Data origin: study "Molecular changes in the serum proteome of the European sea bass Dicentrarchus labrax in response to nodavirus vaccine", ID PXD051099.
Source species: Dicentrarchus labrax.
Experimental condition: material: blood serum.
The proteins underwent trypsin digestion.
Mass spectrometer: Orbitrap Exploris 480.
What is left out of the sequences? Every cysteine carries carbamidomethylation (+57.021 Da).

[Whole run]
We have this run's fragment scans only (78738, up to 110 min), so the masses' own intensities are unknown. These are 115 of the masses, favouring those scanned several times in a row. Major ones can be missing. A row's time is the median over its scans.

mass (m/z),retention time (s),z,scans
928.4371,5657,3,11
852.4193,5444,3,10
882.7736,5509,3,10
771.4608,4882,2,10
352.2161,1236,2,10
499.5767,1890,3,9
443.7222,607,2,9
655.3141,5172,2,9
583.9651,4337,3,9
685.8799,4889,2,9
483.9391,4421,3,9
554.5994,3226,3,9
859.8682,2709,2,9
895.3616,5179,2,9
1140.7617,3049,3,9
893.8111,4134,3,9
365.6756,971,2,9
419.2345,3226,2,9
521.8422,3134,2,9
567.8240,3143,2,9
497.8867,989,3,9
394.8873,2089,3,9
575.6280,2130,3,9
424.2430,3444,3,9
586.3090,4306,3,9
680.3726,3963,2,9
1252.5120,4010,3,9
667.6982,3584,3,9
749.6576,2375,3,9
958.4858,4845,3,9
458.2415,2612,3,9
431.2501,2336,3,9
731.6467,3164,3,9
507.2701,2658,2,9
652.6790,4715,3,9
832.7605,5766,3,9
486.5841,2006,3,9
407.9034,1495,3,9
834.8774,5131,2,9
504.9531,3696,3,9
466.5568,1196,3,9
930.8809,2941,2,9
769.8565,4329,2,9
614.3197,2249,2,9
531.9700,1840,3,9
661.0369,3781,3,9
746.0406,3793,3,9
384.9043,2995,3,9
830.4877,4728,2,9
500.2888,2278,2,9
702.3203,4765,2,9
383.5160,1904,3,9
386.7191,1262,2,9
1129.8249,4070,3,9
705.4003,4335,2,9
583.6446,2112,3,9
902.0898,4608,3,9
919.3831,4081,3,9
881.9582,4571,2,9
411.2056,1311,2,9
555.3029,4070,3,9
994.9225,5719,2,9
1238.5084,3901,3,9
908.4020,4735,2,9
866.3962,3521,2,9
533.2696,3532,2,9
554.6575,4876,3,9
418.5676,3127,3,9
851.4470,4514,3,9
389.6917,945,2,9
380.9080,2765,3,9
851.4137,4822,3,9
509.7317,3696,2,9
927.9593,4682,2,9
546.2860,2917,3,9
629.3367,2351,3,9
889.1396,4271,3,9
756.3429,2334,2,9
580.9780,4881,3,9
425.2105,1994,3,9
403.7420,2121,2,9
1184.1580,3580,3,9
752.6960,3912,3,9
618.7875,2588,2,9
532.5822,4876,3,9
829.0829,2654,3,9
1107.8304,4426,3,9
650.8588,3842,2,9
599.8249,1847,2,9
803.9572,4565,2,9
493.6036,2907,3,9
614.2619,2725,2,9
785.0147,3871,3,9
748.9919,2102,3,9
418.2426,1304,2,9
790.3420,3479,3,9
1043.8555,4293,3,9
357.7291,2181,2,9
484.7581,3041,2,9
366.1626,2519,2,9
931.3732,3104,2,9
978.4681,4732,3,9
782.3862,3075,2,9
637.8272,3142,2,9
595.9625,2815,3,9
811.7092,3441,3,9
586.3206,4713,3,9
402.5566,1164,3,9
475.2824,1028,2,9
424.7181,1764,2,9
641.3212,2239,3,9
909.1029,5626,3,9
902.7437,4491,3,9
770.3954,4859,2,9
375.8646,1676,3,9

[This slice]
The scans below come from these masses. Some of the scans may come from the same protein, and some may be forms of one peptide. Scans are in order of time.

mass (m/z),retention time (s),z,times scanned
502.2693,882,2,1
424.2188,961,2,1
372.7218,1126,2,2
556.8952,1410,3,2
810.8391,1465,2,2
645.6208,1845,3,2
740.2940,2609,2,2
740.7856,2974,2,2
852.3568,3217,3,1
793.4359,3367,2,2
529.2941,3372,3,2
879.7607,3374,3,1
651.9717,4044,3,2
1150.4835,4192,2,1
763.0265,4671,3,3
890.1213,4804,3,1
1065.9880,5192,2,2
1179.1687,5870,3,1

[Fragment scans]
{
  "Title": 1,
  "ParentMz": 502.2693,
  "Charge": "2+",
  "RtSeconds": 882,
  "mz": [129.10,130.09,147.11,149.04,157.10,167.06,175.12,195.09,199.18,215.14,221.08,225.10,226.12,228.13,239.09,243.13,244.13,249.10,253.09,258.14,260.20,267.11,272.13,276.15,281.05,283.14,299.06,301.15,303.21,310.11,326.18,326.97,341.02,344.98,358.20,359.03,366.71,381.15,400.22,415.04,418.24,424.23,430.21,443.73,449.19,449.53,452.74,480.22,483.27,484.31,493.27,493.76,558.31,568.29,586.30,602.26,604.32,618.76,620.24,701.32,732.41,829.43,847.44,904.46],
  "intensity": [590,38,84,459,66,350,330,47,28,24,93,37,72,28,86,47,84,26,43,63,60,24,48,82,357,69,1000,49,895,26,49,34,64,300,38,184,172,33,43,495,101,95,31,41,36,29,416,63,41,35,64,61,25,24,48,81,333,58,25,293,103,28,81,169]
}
Peak assignments:
y1 +R: 175.12
y2 +K: 303.21
y3 +D: 418.24
y4 +W: 604.32
y5 +K: 732.41
y5 2+: 366.71
y6 +D: 847.44
y6 2+: 424.23
y7 +G: 904.46
y7 2+: 452.74
b2 +VG: 157.10
b3 +D: 272.13
b4 +K: 400.22
b5 +W: 586.30
b6 +D: 701.32
y5-NH3 2+: 358.20
y7-H2O 2+: 443.73
b5-H2O: 568.29
a2: 129.10
a3: 244.13
a5: 558.31
p-H2O 2+: 493.27
GDK internal: 301.15
DKW internal: 430.21
First choice: VGDKWDKR
Chance of being right: 99%
Protein: Fibronectin (fn1b, A0A8C4HY70)

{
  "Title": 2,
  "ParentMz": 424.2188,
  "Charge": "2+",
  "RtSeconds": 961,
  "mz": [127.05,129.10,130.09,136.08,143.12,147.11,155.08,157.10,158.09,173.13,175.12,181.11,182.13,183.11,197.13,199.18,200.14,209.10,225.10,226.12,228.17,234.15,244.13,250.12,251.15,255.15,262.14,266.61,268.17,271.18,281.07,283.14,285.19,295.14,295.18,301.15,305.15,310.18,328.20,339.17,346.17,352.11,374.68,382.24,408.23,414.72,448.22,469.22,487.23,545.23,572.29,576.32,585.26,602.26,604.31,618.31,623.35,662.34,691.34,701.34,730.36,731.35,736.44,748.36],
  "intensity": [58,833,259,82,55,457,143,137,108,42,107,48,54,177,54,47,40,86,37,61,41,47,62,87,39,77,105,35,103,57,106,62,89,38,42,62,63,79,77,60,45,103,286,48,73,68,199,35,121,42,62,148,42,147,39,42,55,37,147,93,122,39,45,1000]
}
Relative to scan 1, the neutral mass is about 156.10 Da lighter. Recurring here: that scan's b2. Moved by the same mass: scan 1's y2 to 147.11 (y1 here), y3 to 262.14 (y2 here), y4 to 448.22 (y3 here), y5 to 576.32 (y4 here), y6 to 691.34 (y5 here).
Peak assignments:
y1 +K: 147.11
y2 +D: 262.14
y3 +W: 448.22
y4 +K: 576.32
y5 +D: 691.34
y5 2+: 346.17
y6 +G: 748.36
y6 2+: 374.68
b2 +VG: 157.10
y1-NH3: 130.09
y6-H2O: 730.36
a2: 129.10
a3: 244.13
GDK internal: 301.15
GDKW internal: 487.23
DKWD internal: 545.23
First choice: VGDKWDK
Chance of being right: 99%
Protein: Fibronectin (fn1b, A0A8C4HY70)

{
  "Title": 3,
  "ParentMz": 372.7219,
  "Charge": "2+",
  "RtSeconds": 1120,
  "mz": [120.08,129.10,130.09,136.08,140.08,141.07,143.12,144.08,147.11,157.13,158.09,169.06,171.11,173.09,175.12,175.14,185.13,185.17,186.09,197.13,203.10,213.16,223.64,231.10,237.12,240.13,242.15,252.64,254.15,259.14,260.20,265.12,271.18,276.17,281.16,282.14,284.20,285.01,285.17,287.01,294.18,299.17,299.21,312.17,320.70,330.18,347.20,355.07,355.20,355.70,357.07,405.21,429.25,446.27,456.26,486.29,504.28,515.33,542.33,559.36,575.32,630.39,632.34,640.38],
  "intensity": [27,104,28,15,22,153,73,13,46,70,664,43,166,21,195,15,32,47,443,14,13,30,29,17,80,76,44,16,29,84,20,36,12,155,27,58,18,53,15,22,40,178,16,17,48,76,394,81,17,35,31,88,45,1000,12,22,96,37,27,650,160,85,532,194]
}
Peak assignments:
y1 +R: 175.12
y2 +T: 276.17
y3 +A: 347.20
y4 +V: 446.27
y4 2+: 223.64
y5 +I: 559.36
y6 +A: 630.39
b2 +NA: 186.09
b3 +I: 299.17
y2-NH3: 259.14
y3-NH3: 330.18
y5-NH3: 542.33
b2-NH3: 169.06
b3-H2O: 281.16
b3-NH3: 282.14
a2: 158.09
a3: 271.18
AI-CO internal: 157.13
AT internal: 173.09
AI internal: 185.13
IV-CO internal: 185.17
IV internal: 213.16
AIV internal: 284.20
First choice: NAIVATR
Chance of being right: 99%
Protein: Fibronectin (fn1b, A0A8C4HY70)
Apparently also in the isolation window: LGAVETR/2 at m/z 373.21, with b2 171.11, b3 242.15, y3 405.21, y4 504.28, y5 575.32, y6 632.34

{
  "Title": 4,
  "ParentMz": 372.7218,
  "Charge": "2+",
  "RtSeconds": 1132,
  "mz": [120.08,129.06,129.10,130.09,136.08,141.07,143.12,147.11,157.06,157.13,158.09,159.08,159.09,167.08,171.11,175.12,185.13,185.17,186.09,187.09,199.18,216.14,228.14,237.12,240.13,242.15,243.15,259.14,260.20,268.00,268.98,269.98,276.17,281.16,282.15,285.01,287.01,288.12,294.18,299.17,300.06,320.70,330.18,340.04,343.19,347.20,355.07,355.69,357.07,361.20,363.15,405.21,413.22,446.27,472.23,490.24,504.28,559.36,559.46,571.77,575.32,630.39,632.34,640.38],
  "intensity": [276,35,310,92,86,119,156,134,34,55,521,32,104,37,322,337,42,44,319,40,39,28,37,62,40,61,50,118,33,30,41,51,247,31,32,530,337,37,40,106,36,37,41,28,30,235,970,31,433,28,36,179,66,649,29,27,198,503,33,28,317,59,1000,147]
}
The same precursor as scan 3 and at about the same time. Recurring here: scan 3's b2, b3, y1, y2, y3, y4, y5 and y6.
Peak assignments:
y1 +R: 175.12
y2 +T: 276.17
y3 +A: 347.20
y4 +V: 446.27
y5 +I: 559.36
y6 +A: 630.39
b2 +NA: 186.09
b3 +I: 299.17
y2-NH3: 259.14
y3-NH3: 330.18
b3-H2O: 281.16
b3-NH3: 282.15
a2: 158.09
First choice: NAIVATR
Chance of being right: 99%
Protein: Fibronectin (fn1b, A0A8C4HY70)
Apparently also in the isolation window: LGAVETR/2 at m/z 373.21, with b2 171.11, b3 242.15, y3 405.21, y4 504.28, y5 575.32, y6 632.34

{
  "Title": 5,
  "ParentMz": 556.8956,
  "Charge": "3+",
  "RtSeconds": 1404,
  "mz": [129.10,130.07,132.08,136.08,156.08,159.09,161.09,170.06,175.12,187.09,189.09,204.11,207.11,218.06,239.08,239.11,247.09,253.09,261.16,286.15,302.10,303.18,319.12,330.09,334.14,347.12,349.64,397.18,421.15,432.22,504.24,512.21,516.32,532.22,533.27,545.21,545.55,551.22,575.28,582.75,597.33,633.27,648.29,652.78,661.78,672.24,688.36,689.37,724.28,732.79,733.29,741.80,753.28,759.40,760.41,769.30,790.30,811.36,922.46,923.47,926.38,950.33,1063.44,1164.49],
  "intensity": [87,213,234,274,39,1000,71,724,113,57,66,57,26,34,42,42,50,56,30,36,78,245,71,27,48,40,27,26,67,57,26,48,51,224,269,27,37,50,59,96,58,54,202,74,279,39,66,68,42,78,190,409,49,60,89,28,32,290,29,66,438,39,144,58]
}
Peak assignments:
y1 +R: 175.12
y2 +Q: 303.18
y3 +E: 432.22
y4 +T: 533.27
y5 +D: 648.29
y6 +Y: 811.36
y7 +D: 926.38
y8 +H: 1063.44
y8 2+: 532.22
y9 +T: 1164.49
y9 2+: 582.75
y10 2+ +T: 633.27
y11 2+ +G: 661.78
y12 2+ +C: 741.80
b2 +WC: 347.12
y2-NH3: 286.15
y11-H2O 2+: 652.78
y12-H2O 2+: 732.79
y12-NH3 2+: 733.29
p-NH3 3+: 551.22
CG internal: 218.06
TH internal: 239.11
HD internal: 253.09
GTTH internal: 397.18
immonium Y: 136.08
immonium W: 159.09
First choice: WCGTTHDYDTEQR
Chance of being right: 99%
Protein: Fibronectin (fn1b, A0A8C4HY70)

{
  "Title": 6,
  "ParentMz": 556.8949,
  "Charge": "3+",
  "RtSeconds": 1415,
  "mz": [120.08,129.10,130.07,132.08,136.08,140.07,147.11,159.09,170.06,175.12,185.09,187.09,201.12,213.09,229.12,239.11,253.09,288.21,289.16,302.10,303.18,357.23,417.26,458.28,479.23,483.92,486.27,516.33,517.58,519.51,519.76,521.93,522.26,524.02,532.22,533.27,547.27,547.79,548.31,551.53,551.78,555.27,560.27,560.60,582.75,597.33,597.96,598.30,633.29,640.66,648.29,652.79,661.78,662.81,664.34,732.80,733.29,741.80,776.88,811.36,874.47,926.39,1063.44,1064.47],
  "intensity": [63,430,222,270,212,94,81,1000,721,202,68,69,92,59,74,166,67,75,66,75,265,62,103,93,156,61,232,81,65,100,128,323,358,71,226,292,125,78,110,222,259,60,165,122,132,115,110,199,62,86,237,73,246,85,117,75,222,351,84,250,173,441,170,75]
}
The same precursor as scan 5 and at about the same time. The peaks in common include that scan's y5, y6, y7, y8, y8 2+, y9 2+, y11 2+ and y12 2+.
Peak assignments:
y1 +R: 175.12
y2 +Q: 303.18
y4 +TE: 533.27
y5 +D: 648.29
y6 +Y: 811.36
y7 +D: 926.39
y8 +H: 1063.44
y8 2+: 532.22
y9 2+ +T: 582.75
y11 2+ +GT: 661.78
y12 2+ +C: 741.80
y12-NH3 2+: 733.29
immonium Y: 136.08
immonium W: 159.09
First choice: WCGTTHDYDTEQR
Chance of being right: 99%
Protein: Fibronectin (fn1b, A0A8C4HY70)

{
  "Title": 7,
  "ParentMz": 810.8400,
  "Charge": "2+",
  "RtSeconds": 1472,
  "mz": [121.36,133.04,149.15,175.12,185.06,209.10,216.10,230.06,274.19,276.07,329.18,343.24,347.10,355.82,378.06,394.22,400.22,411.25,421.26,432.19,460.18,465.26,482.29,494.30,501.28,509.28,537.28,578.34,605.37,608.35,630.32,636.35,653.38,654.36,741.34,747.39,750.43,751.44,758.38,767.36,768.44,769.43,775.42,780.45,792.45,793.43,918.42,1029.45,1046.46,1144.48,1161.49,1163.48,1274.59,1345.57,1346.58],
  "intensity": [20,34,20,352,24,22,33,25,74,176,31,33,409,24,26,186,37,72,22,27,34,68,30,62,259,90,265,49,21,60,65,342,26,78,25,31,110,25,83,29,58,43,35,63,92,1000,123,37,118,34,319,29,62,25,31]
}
Peak assignments:
y1 +R: 175.12
y4 +PQT: 501.28
y5 +E: 630.32
y6 +Q: 758.38
y7 +C: 918.42
y8 +Q: 1046.46
y9 +D: 1161.49
y10 +I: 1274.59
b2 +CD: 276.07
b3 +A: 347.10
b4 +I: 460.18
y8-NH3: 1029.45
y9-NH3: 1144.48
a1: 133.04
a4: 432.19
First choice: CDAIDQCQEPQTR
Chance of being right: 99%
Protein: Fibronectin (fn1b, A0A8C4HY70)

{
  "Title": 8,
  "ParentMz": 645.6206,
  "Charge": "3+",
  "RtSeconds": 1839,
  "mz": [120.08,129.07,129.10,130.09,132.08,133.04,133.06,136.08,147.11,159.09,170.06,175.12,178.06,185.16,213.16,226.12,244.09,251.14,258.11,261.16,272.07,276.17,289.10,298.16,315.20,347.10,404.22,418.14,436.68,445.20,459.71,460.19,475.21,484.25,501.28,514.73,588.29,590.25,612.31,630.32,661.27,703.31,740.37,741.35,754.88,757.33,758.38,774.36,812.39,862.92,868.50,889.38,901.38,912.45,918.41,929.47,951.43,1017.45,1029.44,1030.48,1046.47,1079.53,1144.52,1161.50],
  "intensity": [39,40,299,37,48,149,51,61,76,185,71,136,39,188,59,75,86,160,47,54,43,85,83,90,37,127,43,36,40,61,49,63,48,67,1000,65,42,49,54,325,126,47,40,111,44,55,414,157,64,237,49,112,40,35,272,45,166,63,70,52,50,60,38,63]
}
Relative to scan 7, the neutral mass is about 314.17 Da heavier. Recurring here: that scan's y1, y4, y5, y6, y7, y8 and y9. Moved by the same mass: that scan's b2 to 590.25 (b4 here), b3 to 661.27 (b5 here), b4 to 774.36 (b6 here).
Peak assignments:
y1 +R: 175.12
y2 +T: 276.17
y3 +Q: 404.22
y4 +P: 501.28
y4 2+: 251.14
y5 +E: 630.32
y6 +Q: 758.38
y7 +C: 918.41
y7 2+: 459.71
y8 +Q: 1046.47
y9 +D: 1161.50
b3 +WKC: 475.21
b4 +D: 590.25
b5 +A: 661.27
b6 +I: 774.36
b7 +D: 889.38
b7 2+: 445.20
b8 +Q: 1017.45
y4-NH3: 484.25
y5-H2O: 612.31
y6-H2O: 740.37
y6-NH3: 741.35
y7-NH3: 901.38
y8-NH3: 1029.44
y8-H2O 2+: 514.73
b2-NH3: 298.16
b6-NH3: 757.33
b7-NH3 2+: 436.68
PQ internal: 226.12
DQ internal: 244.09
QE internal: 258.11
QC internal: 289.10
CDA internal: 347.10
CQE internal: 418.14
CDAI internal: 460.19
immonium C(cam): 133.04
immonium W: 159.09
First choice: WKCDAIDQCQEPQTR
Chance of being right: 99%
Protein: Fibronectin (fn1b, A0A8C4HY70)

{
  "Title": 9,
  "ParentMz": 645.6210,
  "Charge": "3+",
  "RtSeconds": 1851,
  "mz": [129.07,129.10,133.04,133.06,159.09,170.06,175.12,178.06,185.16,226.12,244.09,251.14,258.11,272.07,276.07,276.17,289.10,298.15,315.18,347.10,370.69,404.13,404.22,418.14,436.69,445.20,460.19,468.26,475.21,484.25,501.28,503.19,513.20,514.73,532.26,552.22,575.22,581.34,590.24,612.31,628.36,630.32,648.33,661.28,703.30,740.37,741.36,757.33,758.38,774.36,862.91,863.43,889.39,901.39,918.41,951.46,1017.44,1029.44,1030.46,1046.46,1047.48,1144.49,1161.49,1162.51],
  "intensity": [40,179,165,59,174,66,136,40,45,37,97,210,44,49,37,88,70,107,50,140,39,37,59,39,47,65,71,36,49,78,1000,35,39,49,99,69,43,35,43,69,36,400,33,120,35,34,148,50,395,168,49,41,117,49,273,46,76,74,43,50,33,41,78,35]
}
Same precursor as scan 8 and at about the same time. Recurring here: scan 8's y3, y4, y4 2+, y5, y6, y7, y8 and y9.
Peak assignments:
y1 +R: 175.12
y2 +T: 276.17
y3 +Q: 404.22
y4 +P: 501.28
y4 2+: 251.14
y5 +E: 630.32
y6 +Q: 758.38
y7 +C: 918.41
y8 +Q: 1046.46
y9 +D: 1161.49
b2 +WK: 315.18
b3 +C: 475.21
b4 +D: 590.24
b5 +A: 661.28
b6 +I: 774.36
b7 +D: 889.39
b7 2+: 445.20
b8 +Q: 1017.44
y4-NH3: 484.25
y5-H2O: 612.31
y6-H2O: 740.37
y6-NH3: 741.36
y6-H2O 2+: 370.69
y7-NH3: 901.39
y8-NH3: 1029.44
y8-H2O 2+: 514.73
b2-NH3: 298.15
b6-NH3: 757.33
b7-NH3 2+: 436.69
PQ internal: 226.12
DQ internal: 244.09
QE internal: 258.11
CD internal: 276.07
QC internal: 289.10
CDA internal: 347.10
DQC internal: 404.13
CDAI internal: 460.19
immonium C(cam): 133.04
immonium W: 159.09
First choice: WKCDAIDQCQEPQTR
Chance of being right: 99%
Protein: Fibronectin (fn1b, A0A8C4HY70)

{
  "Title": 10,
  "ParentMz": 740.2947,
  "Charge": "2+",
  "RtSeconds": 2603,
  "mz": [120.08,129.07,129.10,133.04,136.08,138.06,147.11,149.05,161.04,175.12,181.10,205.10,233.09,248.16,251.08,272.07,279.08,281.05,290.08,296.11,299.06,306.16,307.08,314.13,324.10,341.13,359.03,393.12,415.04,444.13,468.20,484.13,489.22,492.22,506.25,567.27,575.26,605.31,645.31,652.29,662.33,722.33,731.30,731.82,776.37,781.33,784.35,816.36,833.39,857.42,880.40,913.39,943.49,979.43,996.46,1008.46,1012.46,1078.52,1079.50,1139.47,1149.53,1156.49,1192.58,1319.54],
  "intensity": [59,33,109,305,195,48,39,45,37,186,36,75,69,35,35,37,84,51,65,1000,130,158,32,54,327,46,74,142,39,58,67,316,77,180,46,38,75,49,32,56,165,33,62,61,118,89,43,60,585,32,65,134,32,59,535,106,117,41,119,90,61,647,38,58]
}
Peak assignments:
y1 +R: 175.12
y2 +M: 306.16
y4 +GE: 492.22
y5 +I: 605.31
y6 +G: 662.33
y7 +N: 776.37
y8 +G: 833.39
y9 +Y: 996.46
y10 +C: 1156.49
y11 +Y: 1319.54
b2 +CY: 324.10
b3 +C: 484.13
y8-NH3: 816.36
y9-NH3: 979.43
y10-NH3: 1139.47
a1: 133.04
a2: 296.11
immonium Y: 136.08
First choice: CYCYGNGIGEMR
Chance of being right: 99%
Protein: Fibronectin (fn1b, A0A8C4HY70)

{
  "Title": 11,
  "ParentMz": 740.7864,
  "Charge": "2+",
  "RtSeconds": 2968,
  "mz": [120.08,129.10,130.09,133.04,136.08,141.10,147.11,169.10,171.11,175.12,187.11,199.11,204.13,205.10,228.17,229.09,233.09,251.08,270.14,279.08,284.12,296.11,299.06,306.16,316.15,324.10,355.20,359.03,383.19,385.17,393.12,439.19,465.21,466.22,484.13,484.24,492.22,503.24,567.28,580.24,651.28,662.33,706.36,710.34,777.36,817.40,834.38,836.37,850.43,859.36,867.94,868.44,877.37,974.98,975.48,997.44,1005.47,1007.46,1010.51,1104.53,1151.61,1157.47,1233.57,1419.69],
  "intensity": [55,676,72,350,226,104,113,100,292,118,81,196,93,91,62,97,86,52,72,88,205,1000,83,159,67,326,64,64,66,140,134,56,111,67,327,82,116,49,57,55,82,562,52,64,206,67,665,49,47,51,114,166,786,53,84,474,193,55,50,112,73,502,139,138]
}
Relative to scan 10, this peptide measures about 0.98 Da heavier. Recurring here: scan 10's b2, b3, y1, y2, y4 and y6. Moved by the same mass: that scan's y7 to 777.36, y8 to 834.38, y9 to 997.44, y10 to 1157.47.
Peak assignments:
y1 +R: 175.12
y2 +M: 306.16
y4 +GE: 492.22
y6 +GI: 662.33
y7 +N[Deamidated]: 777.36
y8 +G: 834.38
y9 +Y: 997.44
y10 +C: 1157.47
b2 +CY: 324.10
b3 +C: 484.13
a1: 133.04
a2: 296.11
GI internal: 171.11
immonium Y: 136.08
First choice: CYCYGN[Deamidated]GIGEMR
Chance of being right: 99%
Protein: Fibronectin (fn1b, A0A8C4HY70)

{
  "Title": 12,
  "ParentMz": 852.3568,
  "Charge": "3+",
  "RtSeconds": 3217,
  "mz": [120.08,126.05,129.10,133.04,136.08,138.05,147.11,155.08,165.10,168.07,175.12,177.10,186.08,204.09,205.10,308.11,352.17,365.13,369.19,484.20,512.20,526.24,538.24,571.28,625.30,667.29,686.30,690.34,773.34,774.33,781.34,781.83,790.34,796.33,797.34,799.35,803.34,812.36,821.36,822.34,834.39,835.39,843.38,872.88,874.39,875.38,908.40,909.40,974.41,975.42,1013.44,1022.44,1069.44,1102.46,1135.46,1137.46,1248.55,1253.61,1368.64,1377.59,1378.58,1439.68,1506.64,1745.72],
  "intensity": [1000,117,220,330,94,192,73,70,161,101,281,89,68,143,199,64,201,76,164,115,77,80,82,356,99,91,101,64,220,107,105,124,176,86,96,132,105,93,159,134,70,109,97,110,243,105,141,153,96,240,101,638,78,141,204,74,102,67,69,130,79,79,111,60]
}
Peak assignments:
y1 +R: 175.12
y5: 571.28
y6 +D: 686.30
y7 +S: 773.34
y8 +T: 874.39
y9 +T: 975.42
y10 +C: 1135.46
y11 +L: 1248.55
y12 +E: 1377.59
y13 +E: 1506.64
y14 2+ +H: 822.34
y15 2+ +T: 872.88
y16 2+ +A: 908.40
y18 2+ +PM: 1022.44
y19 2+ +C: 1102.46
b2 +FG: 205.10
b3 +F: 352.17
b4 +C: 512.20
y18-H2O 2+: 1013.44
a2: 177.10
a4: 484.20
FC internal: 308.11
GFC internal: 365.13
PMATHE internal: 667.29
immonium F: 120.08
immonium C(cam): 133.04
First choice: FGFCPMATHEELCTTSDGAMHR
Chance of being right: 99%
Protein: Fibronectin (fn1b, A0A8C4HY70)

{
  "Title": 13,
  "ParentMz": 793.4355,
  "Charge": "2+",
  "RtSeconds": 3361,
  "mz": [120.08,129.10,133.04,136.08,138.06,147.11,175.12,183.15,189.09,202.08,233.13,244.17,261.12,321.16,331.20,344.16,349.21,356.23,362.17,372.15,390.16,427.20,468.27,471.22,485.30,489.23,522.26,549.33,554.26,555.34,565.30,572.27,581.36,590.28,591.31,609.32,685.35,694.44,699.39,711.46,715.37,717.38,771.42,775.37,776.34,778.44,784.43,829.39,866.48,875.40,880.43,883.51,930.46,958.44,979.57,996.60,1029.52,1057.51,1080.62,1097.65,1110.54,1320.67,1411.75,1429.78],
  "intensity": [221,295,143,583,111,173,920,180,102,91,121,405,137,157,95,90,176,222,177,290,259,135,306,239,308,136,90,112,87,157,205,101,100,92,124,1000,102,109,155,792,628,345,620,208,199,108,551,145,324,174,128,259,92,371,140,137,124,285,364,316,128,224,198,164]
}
Peak assignments:
y1 +R: 175.12
y4 +PGR: 485.30
y6 +LL: 711.46
y8 +GD: 883.51
y9 +I: 996.60
y10 +T: 1097.65
y10 2+: 549.33
y13 2+ +NSV: 699.39
b2 +TS: 189.09
b4 +NS: 390.16
b5 +V: 489.23
b6 +T: 590.28
b9 +IGD: 875.40
b14: 1411.75
y4-NH3: 468.27
y5-NH3: 581.36
y6-NH3: 694.44
y8-NH3: 866.48
y9-NH3: 979.57
y10-NH3: 1080.62
b4-H2O: 372.15
b5-H2O: 471.22
b6-H2O: 572.27
b7-H2O: 685.35
a4: 362.17
p-H2O 2+: 784.43
SN internal: 202.08
First choice: TSNSVTIGDLLPGRR
Chance of being right: 99%
Protein: Fibronectin (fn1b, A0A8C4HY70)
Apparently also in the isolation window: RAEVVCNEVPLTEYPSEGLSK/3 at m/z 793.06, with y1 147.11, y7 717.38, b8 958.44, b9 1057.51, y10 1110.54, y12 1320.67

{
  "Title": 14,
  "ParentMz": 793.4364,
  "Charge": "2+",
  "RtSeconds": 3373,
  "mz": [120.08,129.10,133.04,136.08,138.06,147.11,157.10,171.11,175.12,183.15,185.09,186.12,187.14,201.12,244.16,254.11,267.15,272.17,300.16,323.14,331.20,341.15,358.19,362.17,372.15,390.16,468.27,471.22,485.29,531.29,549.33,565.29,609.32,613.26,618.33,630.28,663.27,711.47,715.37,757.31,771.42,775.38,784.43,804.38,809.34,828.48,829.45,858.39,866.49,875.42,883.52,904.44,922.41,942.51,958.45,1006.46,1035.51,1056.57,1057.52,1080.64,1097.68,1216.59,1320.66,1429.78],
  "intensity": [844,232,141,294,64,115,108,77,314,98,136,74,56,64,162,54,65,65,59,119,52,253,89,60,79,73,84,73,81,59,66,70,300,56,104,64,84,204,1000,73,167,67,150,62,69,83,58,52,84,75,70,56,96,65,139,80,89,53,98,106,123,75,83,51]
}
Same precursor as scan 13 and at about the same time. Recurring here: scan 13's b4, b9, y1, y4, y6, y8 and y10 2+.
Peak assignments:
y1 +R: 175.12
y4 +PGR: 485.29
y6 +LL: 711.47
y8 +GD: 883.52
y10 2+ +TI: 549.33
b4: 390.16
b9: 875.42
y4-NH3: 468.27
y8-NH3: 866.49
y10-NH3: 1080.64
b4-H2O: 372.15
b5-H2O: 471.22
b9-NH3: 858.39
a4: 362.17
p-H2O 2+: 784.43
First choice: TSNSVTIGDLLPGRR
Chance of being right: 90%
Protein: Fibronectin (fn1b, A0A8C4HY70)
Apparently also in the isolation window: GKSEYEDILQCNNLPSSATPR/3 at m/z 793.71, with b2 186.12, y2 272.17, y5 531.29, y6 618.33, y7 715.37, b8 922.41, b9 1035.51

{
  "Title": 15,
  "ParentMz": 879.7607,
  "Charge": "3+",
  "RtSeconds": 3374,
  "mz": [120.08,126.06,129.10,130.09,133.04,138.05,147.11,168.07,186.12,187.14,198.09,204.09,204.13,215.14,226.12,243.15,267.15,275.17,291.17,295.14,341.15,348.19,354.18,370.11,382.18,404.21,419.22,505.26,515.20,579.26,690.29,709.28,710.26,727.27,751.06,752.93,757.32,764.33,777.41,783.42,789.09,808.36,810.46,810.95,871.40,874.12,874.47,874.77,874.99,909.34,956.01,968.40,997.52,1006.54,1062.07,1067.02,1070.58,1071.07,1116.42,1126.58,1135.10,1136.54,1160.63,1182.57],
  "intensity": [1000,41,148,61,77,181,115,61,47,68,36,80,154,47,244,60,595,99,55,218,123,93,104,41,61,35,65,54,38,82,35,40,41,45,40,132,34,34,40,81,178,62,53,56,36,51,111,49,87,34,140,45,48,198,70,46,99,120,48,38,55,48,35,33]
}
Peak assignments: no ion series assigned
First choice: not identified

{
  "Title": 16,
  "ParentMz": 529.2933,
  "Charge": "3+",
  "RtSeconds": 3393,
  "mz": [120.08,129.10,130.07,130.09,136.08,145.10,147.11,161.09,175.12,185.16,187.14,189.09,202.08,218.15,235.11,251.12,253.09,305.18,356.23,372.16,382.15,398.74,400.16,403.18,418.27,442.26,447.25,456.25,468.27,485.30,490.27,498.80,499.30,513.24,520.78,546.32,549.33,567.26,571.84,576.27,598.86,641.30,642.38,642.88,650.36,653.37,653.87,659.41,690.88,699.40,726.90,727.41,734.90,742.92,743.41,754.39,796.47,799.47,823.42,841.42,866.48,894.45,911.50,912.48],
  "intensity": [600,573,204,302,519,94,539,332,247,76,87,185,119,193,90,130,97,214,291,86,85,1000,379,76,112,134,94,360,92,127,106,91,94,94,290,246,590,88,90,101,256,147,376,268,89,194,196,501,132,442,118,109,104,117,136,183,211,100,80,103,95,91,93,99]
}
Same neutral mass as scan 13, at another charge. Shared peaks include that scan's b2, y1, y10 2+ and y13 2+.
Peak assignments:
y1 +R: 175.12
y6 2+: 356.23
y8 2+ +GD: 442.26
y9 2+ +I: 498.80
y10 2+ +T: 549.33
y11 2+ +V: 598.86
y12 2+ +S: 642.38
y13 2+ +N: 699.40
y14 2+ +S: 742.92
b2 +TS: 189.09
y4-NH3: 468.27
y8-NH3: 866.48
y13-NH3 2+: 690.88
b4-H2O: 372.16
a2: 161.09
y9 2+ iso1: 499.30
y14 2+ iso1: 743.41
First choice: TSNSVTIGDLLPGRR
Chance of being right: 99%
Protein: Fibronectin (fn1b, A0A8C4HY70)

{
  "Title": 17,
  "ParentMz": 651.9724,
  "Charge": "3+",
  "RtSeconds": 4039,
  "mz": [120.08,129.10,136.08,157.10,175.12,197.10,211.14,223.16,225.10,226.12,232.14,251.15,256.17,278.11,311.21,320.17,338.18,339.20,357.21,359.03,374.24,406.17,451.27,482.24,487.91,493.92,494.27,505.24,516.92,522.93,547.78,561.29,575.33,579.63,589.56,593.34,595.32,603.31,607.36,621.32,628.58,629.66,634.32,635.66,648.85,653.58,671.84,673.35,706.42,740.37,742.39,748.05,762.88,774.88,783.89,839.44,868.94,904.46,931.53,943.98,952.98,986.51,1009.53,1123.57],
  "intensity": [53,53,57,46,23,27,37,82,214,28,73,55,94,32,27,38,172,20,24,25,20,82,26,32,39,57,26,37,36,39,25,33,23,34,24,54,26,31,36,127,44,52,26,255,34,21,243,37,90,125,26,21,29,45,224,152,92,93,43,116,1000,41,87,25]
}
Peak assignments:
y1 +R: 175.12
y2 +G: 232.14
y4 +YS: 482.24
y5 +L: 595.32
y6 +F: 742.39
y7 +P: 839.44
y8 +F: 986.51
y9 +H: 1123.57
y13 2+: 762.88
immonium F: 120.08
immonium Y: 136.08
First choice: GGNSNGALCHFPFLYSGR
Chance of being right: 90%
Protein: Fibronectin (fn1b, A0A8C4HY70)

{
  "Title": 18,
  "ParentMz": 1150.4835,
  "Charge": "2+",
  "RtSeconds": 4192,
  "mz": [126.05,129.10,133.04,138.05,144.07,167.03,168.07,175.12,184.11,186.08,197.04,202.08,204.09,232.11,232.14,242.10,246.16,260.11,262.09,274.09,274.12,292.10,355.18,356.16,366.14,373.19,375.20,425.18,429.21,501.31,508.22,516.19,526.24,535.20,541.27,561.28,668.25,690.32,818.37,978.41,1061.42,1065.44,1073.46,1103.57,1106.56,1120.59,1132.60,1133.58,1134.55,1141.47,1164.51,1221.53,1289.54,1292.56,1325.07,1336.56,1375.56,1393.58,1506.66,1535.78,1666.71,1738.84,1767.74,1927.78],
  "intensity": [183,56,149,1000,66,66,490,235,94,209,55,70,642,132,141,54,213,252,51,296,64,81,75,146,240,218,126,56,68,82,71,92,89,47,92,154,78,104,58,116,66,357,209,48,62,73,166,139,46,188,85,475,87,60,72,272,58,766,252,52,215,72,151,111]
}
Peak assignments:
y1 +R: 175.12
y2 +A: 246.16
y3 +E: 375.20
y4 +W: 561.28
y5 +E: 690.32
y6 +Q: 818.37
y7 +C: 978.41
y8 +S: 1065.44
y9 +V: 1164.51
y10 +G: 1221.53
y11 +N[Deamidated]: 1336.56
y12 +G: 1393.58
y13 +L: 1506.66
y14 +C: 1666.71
y15 +T: 1767.74
y16 +C: 1927.78
b2 +QM: 260.11
b3 +L: 373.19
y12-H2O: 1375.56
b2-H2O: 242.10
b3-H2O: 355.18
b3-NH3: 356.16
b4-NH3: 516.19
b9-H2O: 1061.42
a2: 232.11
p-H2O 2+: 1141.47
CT internal: 262.09
LC internal: 274.12
LCTC internal: 535.20
immonium C(cam): 133.04
First choice: QMLCTCLGN[Deamidated]GVSCQEWEAR
Chance of being right: 99%
Protein: Fibronectin (fn1b, A0A8C4HY70)

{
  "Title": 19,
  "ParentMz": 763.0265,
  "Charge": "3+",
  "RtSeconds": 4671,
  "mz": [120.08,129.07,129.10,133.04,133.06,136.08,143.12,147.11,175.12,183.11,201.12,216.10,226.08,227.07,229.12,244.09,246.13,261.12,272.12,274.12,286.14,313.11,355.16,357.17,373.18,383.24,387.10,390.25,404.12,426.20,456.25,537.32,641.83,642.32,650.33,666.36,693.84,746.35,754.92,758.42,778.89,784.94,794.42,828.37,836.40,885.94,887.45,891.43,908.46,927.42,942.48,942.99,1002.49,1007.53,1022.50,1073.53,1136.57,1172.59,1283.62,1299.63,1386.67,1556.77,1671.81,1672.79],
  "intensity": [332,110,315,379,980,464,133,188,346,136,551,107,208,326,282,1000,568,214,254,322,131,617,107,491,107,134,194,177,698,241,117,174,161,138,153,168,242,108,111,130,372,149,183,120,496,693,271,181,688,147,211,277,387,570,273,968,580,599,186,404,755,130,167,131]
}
Peak assignments:
y1 +R: 175.12
y3 +SK: 390.25
y4 +F: 537.32
y5 +E: 666.36
y6 +Q: 794.42
y7 +N: 908.46
y8 +V: 1007.53
y9 +E: 1136.57
y10 +Y: 1299.63
y10 2+: 650.33
y11 +S: 1386.67
y11 2+: 693.84
y13 +GL: 1556.77
y13 2+: 778.89
y14 +D: 1671.81
y14 2+: 836.40
y15 2+ +V: 885.94
y16 2+ +I: 942.48
y17 2+ +C: 1022.50
b2 +DQ: 244.09
b3 +C: 404.12
y7-NH3: 891.43
b2-H2O: 226.08
b2-NH3: 227.07
b3-NH3: 387.10
a2: 216.10
LS-H2O internal: 183.11
LS internal: 201.12
EV internal: 229.12
CI-CO internal: 246.13
VDG internal: 272.12
CI internal: 274.12
DGL internal: 286.14
immonium F: 120.08
immonium C(cam): 133.04
immonium Y: 136.08
y16 2+ iso1: 942.99
First choice: DQCIVDGLSYEVNQEFSKR
Chance of being right: 99%
Protein: Fibronectin (fn1b, A0A8C4HY70)

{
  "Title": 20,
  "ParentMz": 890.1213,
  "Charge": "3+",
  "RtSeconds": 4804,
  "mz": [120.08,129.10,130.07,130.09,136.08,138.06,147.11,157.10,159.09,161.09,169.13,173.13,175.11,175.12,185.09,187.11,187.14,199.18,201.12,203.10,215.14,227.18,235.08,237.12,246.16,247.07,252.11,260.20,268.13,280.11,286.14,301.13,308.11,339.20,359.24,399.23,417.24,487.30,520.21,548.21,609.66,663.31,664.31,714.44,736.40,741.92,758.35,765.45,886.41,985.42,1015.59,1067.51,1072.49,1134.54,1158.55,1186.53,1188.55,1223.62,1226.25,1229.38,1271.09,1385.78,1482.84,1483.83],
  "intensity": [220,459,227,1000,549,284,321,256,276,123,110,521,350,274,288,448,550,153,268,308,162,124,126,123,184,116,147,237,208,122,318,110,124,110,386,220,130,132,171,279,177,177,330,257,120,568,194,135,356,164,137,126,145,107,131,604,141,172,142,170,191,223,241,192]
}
Peak assignments:
y1 +K: 147.11
y2 +L: 260.20
y3 2+ +I: 187.14
y6 +TQY: 765.45
y8 +HI: 1015.59
y12: 1385.78
y13 +P: 1482.84
y13 2+: 741.92
b5: 548.21
b7 +PI: 758.35
b8 +Q: 886.41
b9 +W: 1072.49
b10 +N: 1186.53
y1-H2O: 129.10
y1-NH3: 130.09
a5: 520.21
PIQ internal: 339.20
immonium Y: 136.08
immonium W: 159.09
First choice: [Gln->pyro-Glu]-QPDSHPIQWNPPSSVHITQYILK
Chance of being right: 99%
Protein: Fibronectin (fn1b, A0A8C4HY70)

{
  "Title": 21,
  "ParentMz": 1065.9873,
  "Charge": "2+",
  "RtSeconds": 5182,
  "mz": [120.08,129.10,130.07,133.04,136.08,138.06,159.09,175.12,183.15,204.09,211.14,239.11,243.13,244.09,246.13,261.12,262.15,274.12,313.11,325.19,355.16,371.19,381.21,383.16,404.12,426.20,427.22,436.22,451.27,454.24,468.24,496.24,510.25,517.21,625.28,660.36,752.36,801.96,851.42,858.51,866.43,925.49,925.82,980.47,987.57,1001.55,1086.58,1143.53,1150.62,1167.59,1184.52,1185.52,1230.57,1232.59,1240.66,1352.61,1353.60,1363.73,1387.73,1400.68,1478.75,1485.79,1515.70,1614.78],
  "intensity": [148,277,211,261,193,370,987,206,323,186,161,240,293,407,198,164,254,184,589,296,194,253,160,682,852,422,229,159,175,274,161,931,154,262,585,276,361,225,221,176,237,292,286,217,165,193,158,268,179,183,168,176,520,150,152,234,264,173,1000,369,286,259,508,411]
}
Relative to scan 19, the neutral mass is about 156.10 Da lighter. Shared peaks include scan 19's b2 and b3. Shifted by that mass: that scan's y4 to 381.21 (y3 here), y5 to 510.25 (y4 here), y7 to 752.36 (y6 here), y8 to 851.42 (y7 here), y9 to 980.47 (y8 here).
Peak assignments:
y3 +FSK: 381.21
y4 +E: 510.25
y6 +NQ: 752.36
y7 +V: 851.42
y8 +E: 980.47
y9 +Y: 1143.53
y10 +S: 1230.57
y12 +GL: 1400.68
y13 +D: 1515.70
y14 +V: 1614.78
b2 +DQ: 244.09
b3 +C: 404.12
b4 +I: 517.21
y1-H2O: 129.10
immonium F: 120.08
immonium C(cam): 133.04
immonium Y: 136.08
First choice: DQCIVDGLSYEVNQEFSK
Chance of being right: 99%
Protein: Fibronectin (fn1b, A0A8C4HY70)

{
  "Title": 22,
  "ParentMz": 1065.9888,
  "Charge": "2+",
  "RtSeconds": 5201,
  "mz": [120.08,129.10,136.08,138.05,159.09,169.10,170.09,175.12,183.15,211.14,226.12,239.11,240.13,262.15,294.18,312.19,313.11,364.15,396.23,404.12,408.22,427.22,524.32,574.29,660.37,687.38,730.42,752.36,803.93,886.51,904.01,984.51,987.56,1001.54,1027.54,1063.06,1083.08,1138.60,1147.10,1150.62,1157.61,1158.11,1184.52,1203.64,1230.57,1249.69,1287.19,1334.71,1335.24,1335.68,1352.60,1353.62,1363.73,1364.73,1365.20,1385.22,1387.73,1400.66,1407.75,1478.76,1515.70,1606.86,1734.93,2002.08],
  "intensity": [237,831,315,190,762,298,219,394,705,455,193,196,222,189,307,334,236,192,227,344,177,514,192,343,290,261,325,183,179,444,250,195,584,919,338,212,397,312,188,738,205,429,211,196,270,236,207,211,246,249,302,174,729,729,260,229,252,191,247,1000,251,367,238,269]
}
Same precursor as scan 21 and at about the same time. The peaks in common include scan 21's b3, y6, y10, y12 and y13.
Peak assignments:
y6: 752.36
y10: 1230.57
y12 +GL: 1400.66
y13 +D: 1515.70
b3 +DQC: 404.12
y1-H2O: 129.10
immonium F: 120.08
immonium Y: 136.08
First choice: DQCIVDGLSYEVNQEFSK
Chance of being right: 90%
Protein: Fibronectin (fn1b, A0A8C4HY70)

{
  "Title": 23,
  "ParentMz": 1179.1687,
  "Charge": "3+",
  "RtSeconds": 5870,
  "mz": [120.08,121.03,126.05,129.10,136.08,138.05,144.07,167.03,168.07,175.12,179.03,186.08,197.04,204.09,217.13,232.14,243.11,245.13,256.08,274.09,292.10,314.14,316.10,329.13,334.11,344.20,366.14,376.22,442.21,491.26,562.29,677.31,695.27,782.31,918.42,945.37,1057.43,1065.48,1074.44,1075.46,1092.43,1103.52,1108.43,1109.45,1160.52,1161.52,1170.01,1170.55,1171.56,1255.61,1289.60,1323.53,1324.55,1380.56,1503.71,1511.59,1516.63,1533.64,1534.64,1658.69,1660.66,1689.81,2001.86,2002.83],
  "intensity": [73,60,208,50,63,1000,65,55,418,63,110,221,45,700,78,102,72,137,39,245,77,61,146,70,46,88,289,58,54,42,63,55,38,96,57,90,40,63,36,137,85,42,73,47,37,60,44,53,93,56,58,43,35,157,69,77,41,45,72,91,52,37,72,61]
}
Peak assignments:
y1 +R: 175.12
y2 +G: 232.14
y6: 695.27
y7 +S: 782.31
y8 +Y: 945.37
y9 +Y: 1108.43
y11 +NT: 1323.53
y12 +G: 1380.56
y13 +M: 1511.59
y17: 2001.86
b2 +NQ: 243.11
b3 +A: 314.14
b11: 1092.43
b15: 1533.64
b11-H2O: 1074.44
b15-NH3: 1516.63
immonium F: 120.08
immonium Y: 136.08
b15 iso1: 1534.64
First choice: NQAYGGNSN[Deamidated]GQPCALPFVFMGNTYYSCTSDGR via the M+1 peak
Chance of being right: 70%
Competing matches: NQAYGGN[Deamidated]SNGQPCALPFVFMGNTYYSCTSDGR via the M+1 peak 15%
Protein: Fibronectin (fn1b, A0A8C4HY70)

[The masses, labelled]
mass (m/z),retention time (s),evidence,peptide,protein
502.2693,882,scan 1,VGDKWDKR,fn1b
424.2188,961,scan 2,VGDKWDK,fn1b
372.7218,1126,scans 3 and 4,NAIVATR,fn1b
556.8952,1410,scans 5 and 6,WCGTTHDYDTEQR,fn1b
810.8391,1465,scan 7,CDAIDQCQEPQTR,fn1b
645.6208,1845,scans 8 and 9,WKCDAIDQCQEPQTR,fn1b
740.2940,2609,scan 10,CYCYGNGIGEMR,fn1b
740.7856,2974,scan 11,CYCYGN[Deamidated]GIGEMR,fn1b
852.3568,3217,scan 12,FGFCPMATHEELCTTSDGAMHR,fn1b
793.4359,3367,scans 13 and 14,TSNSVTIGDLLPGRR,fn1b
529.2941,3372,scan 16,TSNSVTIGDLLPGRR,fn1b
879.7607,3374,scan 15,no label,-
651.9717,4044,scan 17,GGNSNGALCHFPFLYSGR,fn1b
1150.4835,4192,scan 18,QMLCTCLGN[Deamidated]GVSCQEWEAR,fn1b
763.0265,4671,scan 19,DQCIVDGLSYEVNQEFSKR,fn1b
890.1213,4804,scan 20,[Gln->pyro-Glu]-QPDSHPIQWNPPSSVHITQYILK,fn1b
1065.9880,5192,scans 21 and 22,DQCIVDGLSYEVNQEFSK,fn1b
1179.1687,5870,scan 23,NQAYGGNSN[Deamidated]GQPCALPFVFMGNTYYSCTSDGR via the M+1 peak (uncertain),fn1b

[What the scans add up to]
- Scans 1, 2, 3, 4, 5, 6, 7, 8, 9, 10, 11, 12, 13, 14, 16, 17, 18, 19, 20, 21, 22 and 23: 15 peptides of Fibronectin (fn1b, A0A8C4HY70). These scans cover residues 320-370, 396-420, 436-478, 508-526, 545-559, 579-590, 614-636 and 759-773 of its 2368 residues.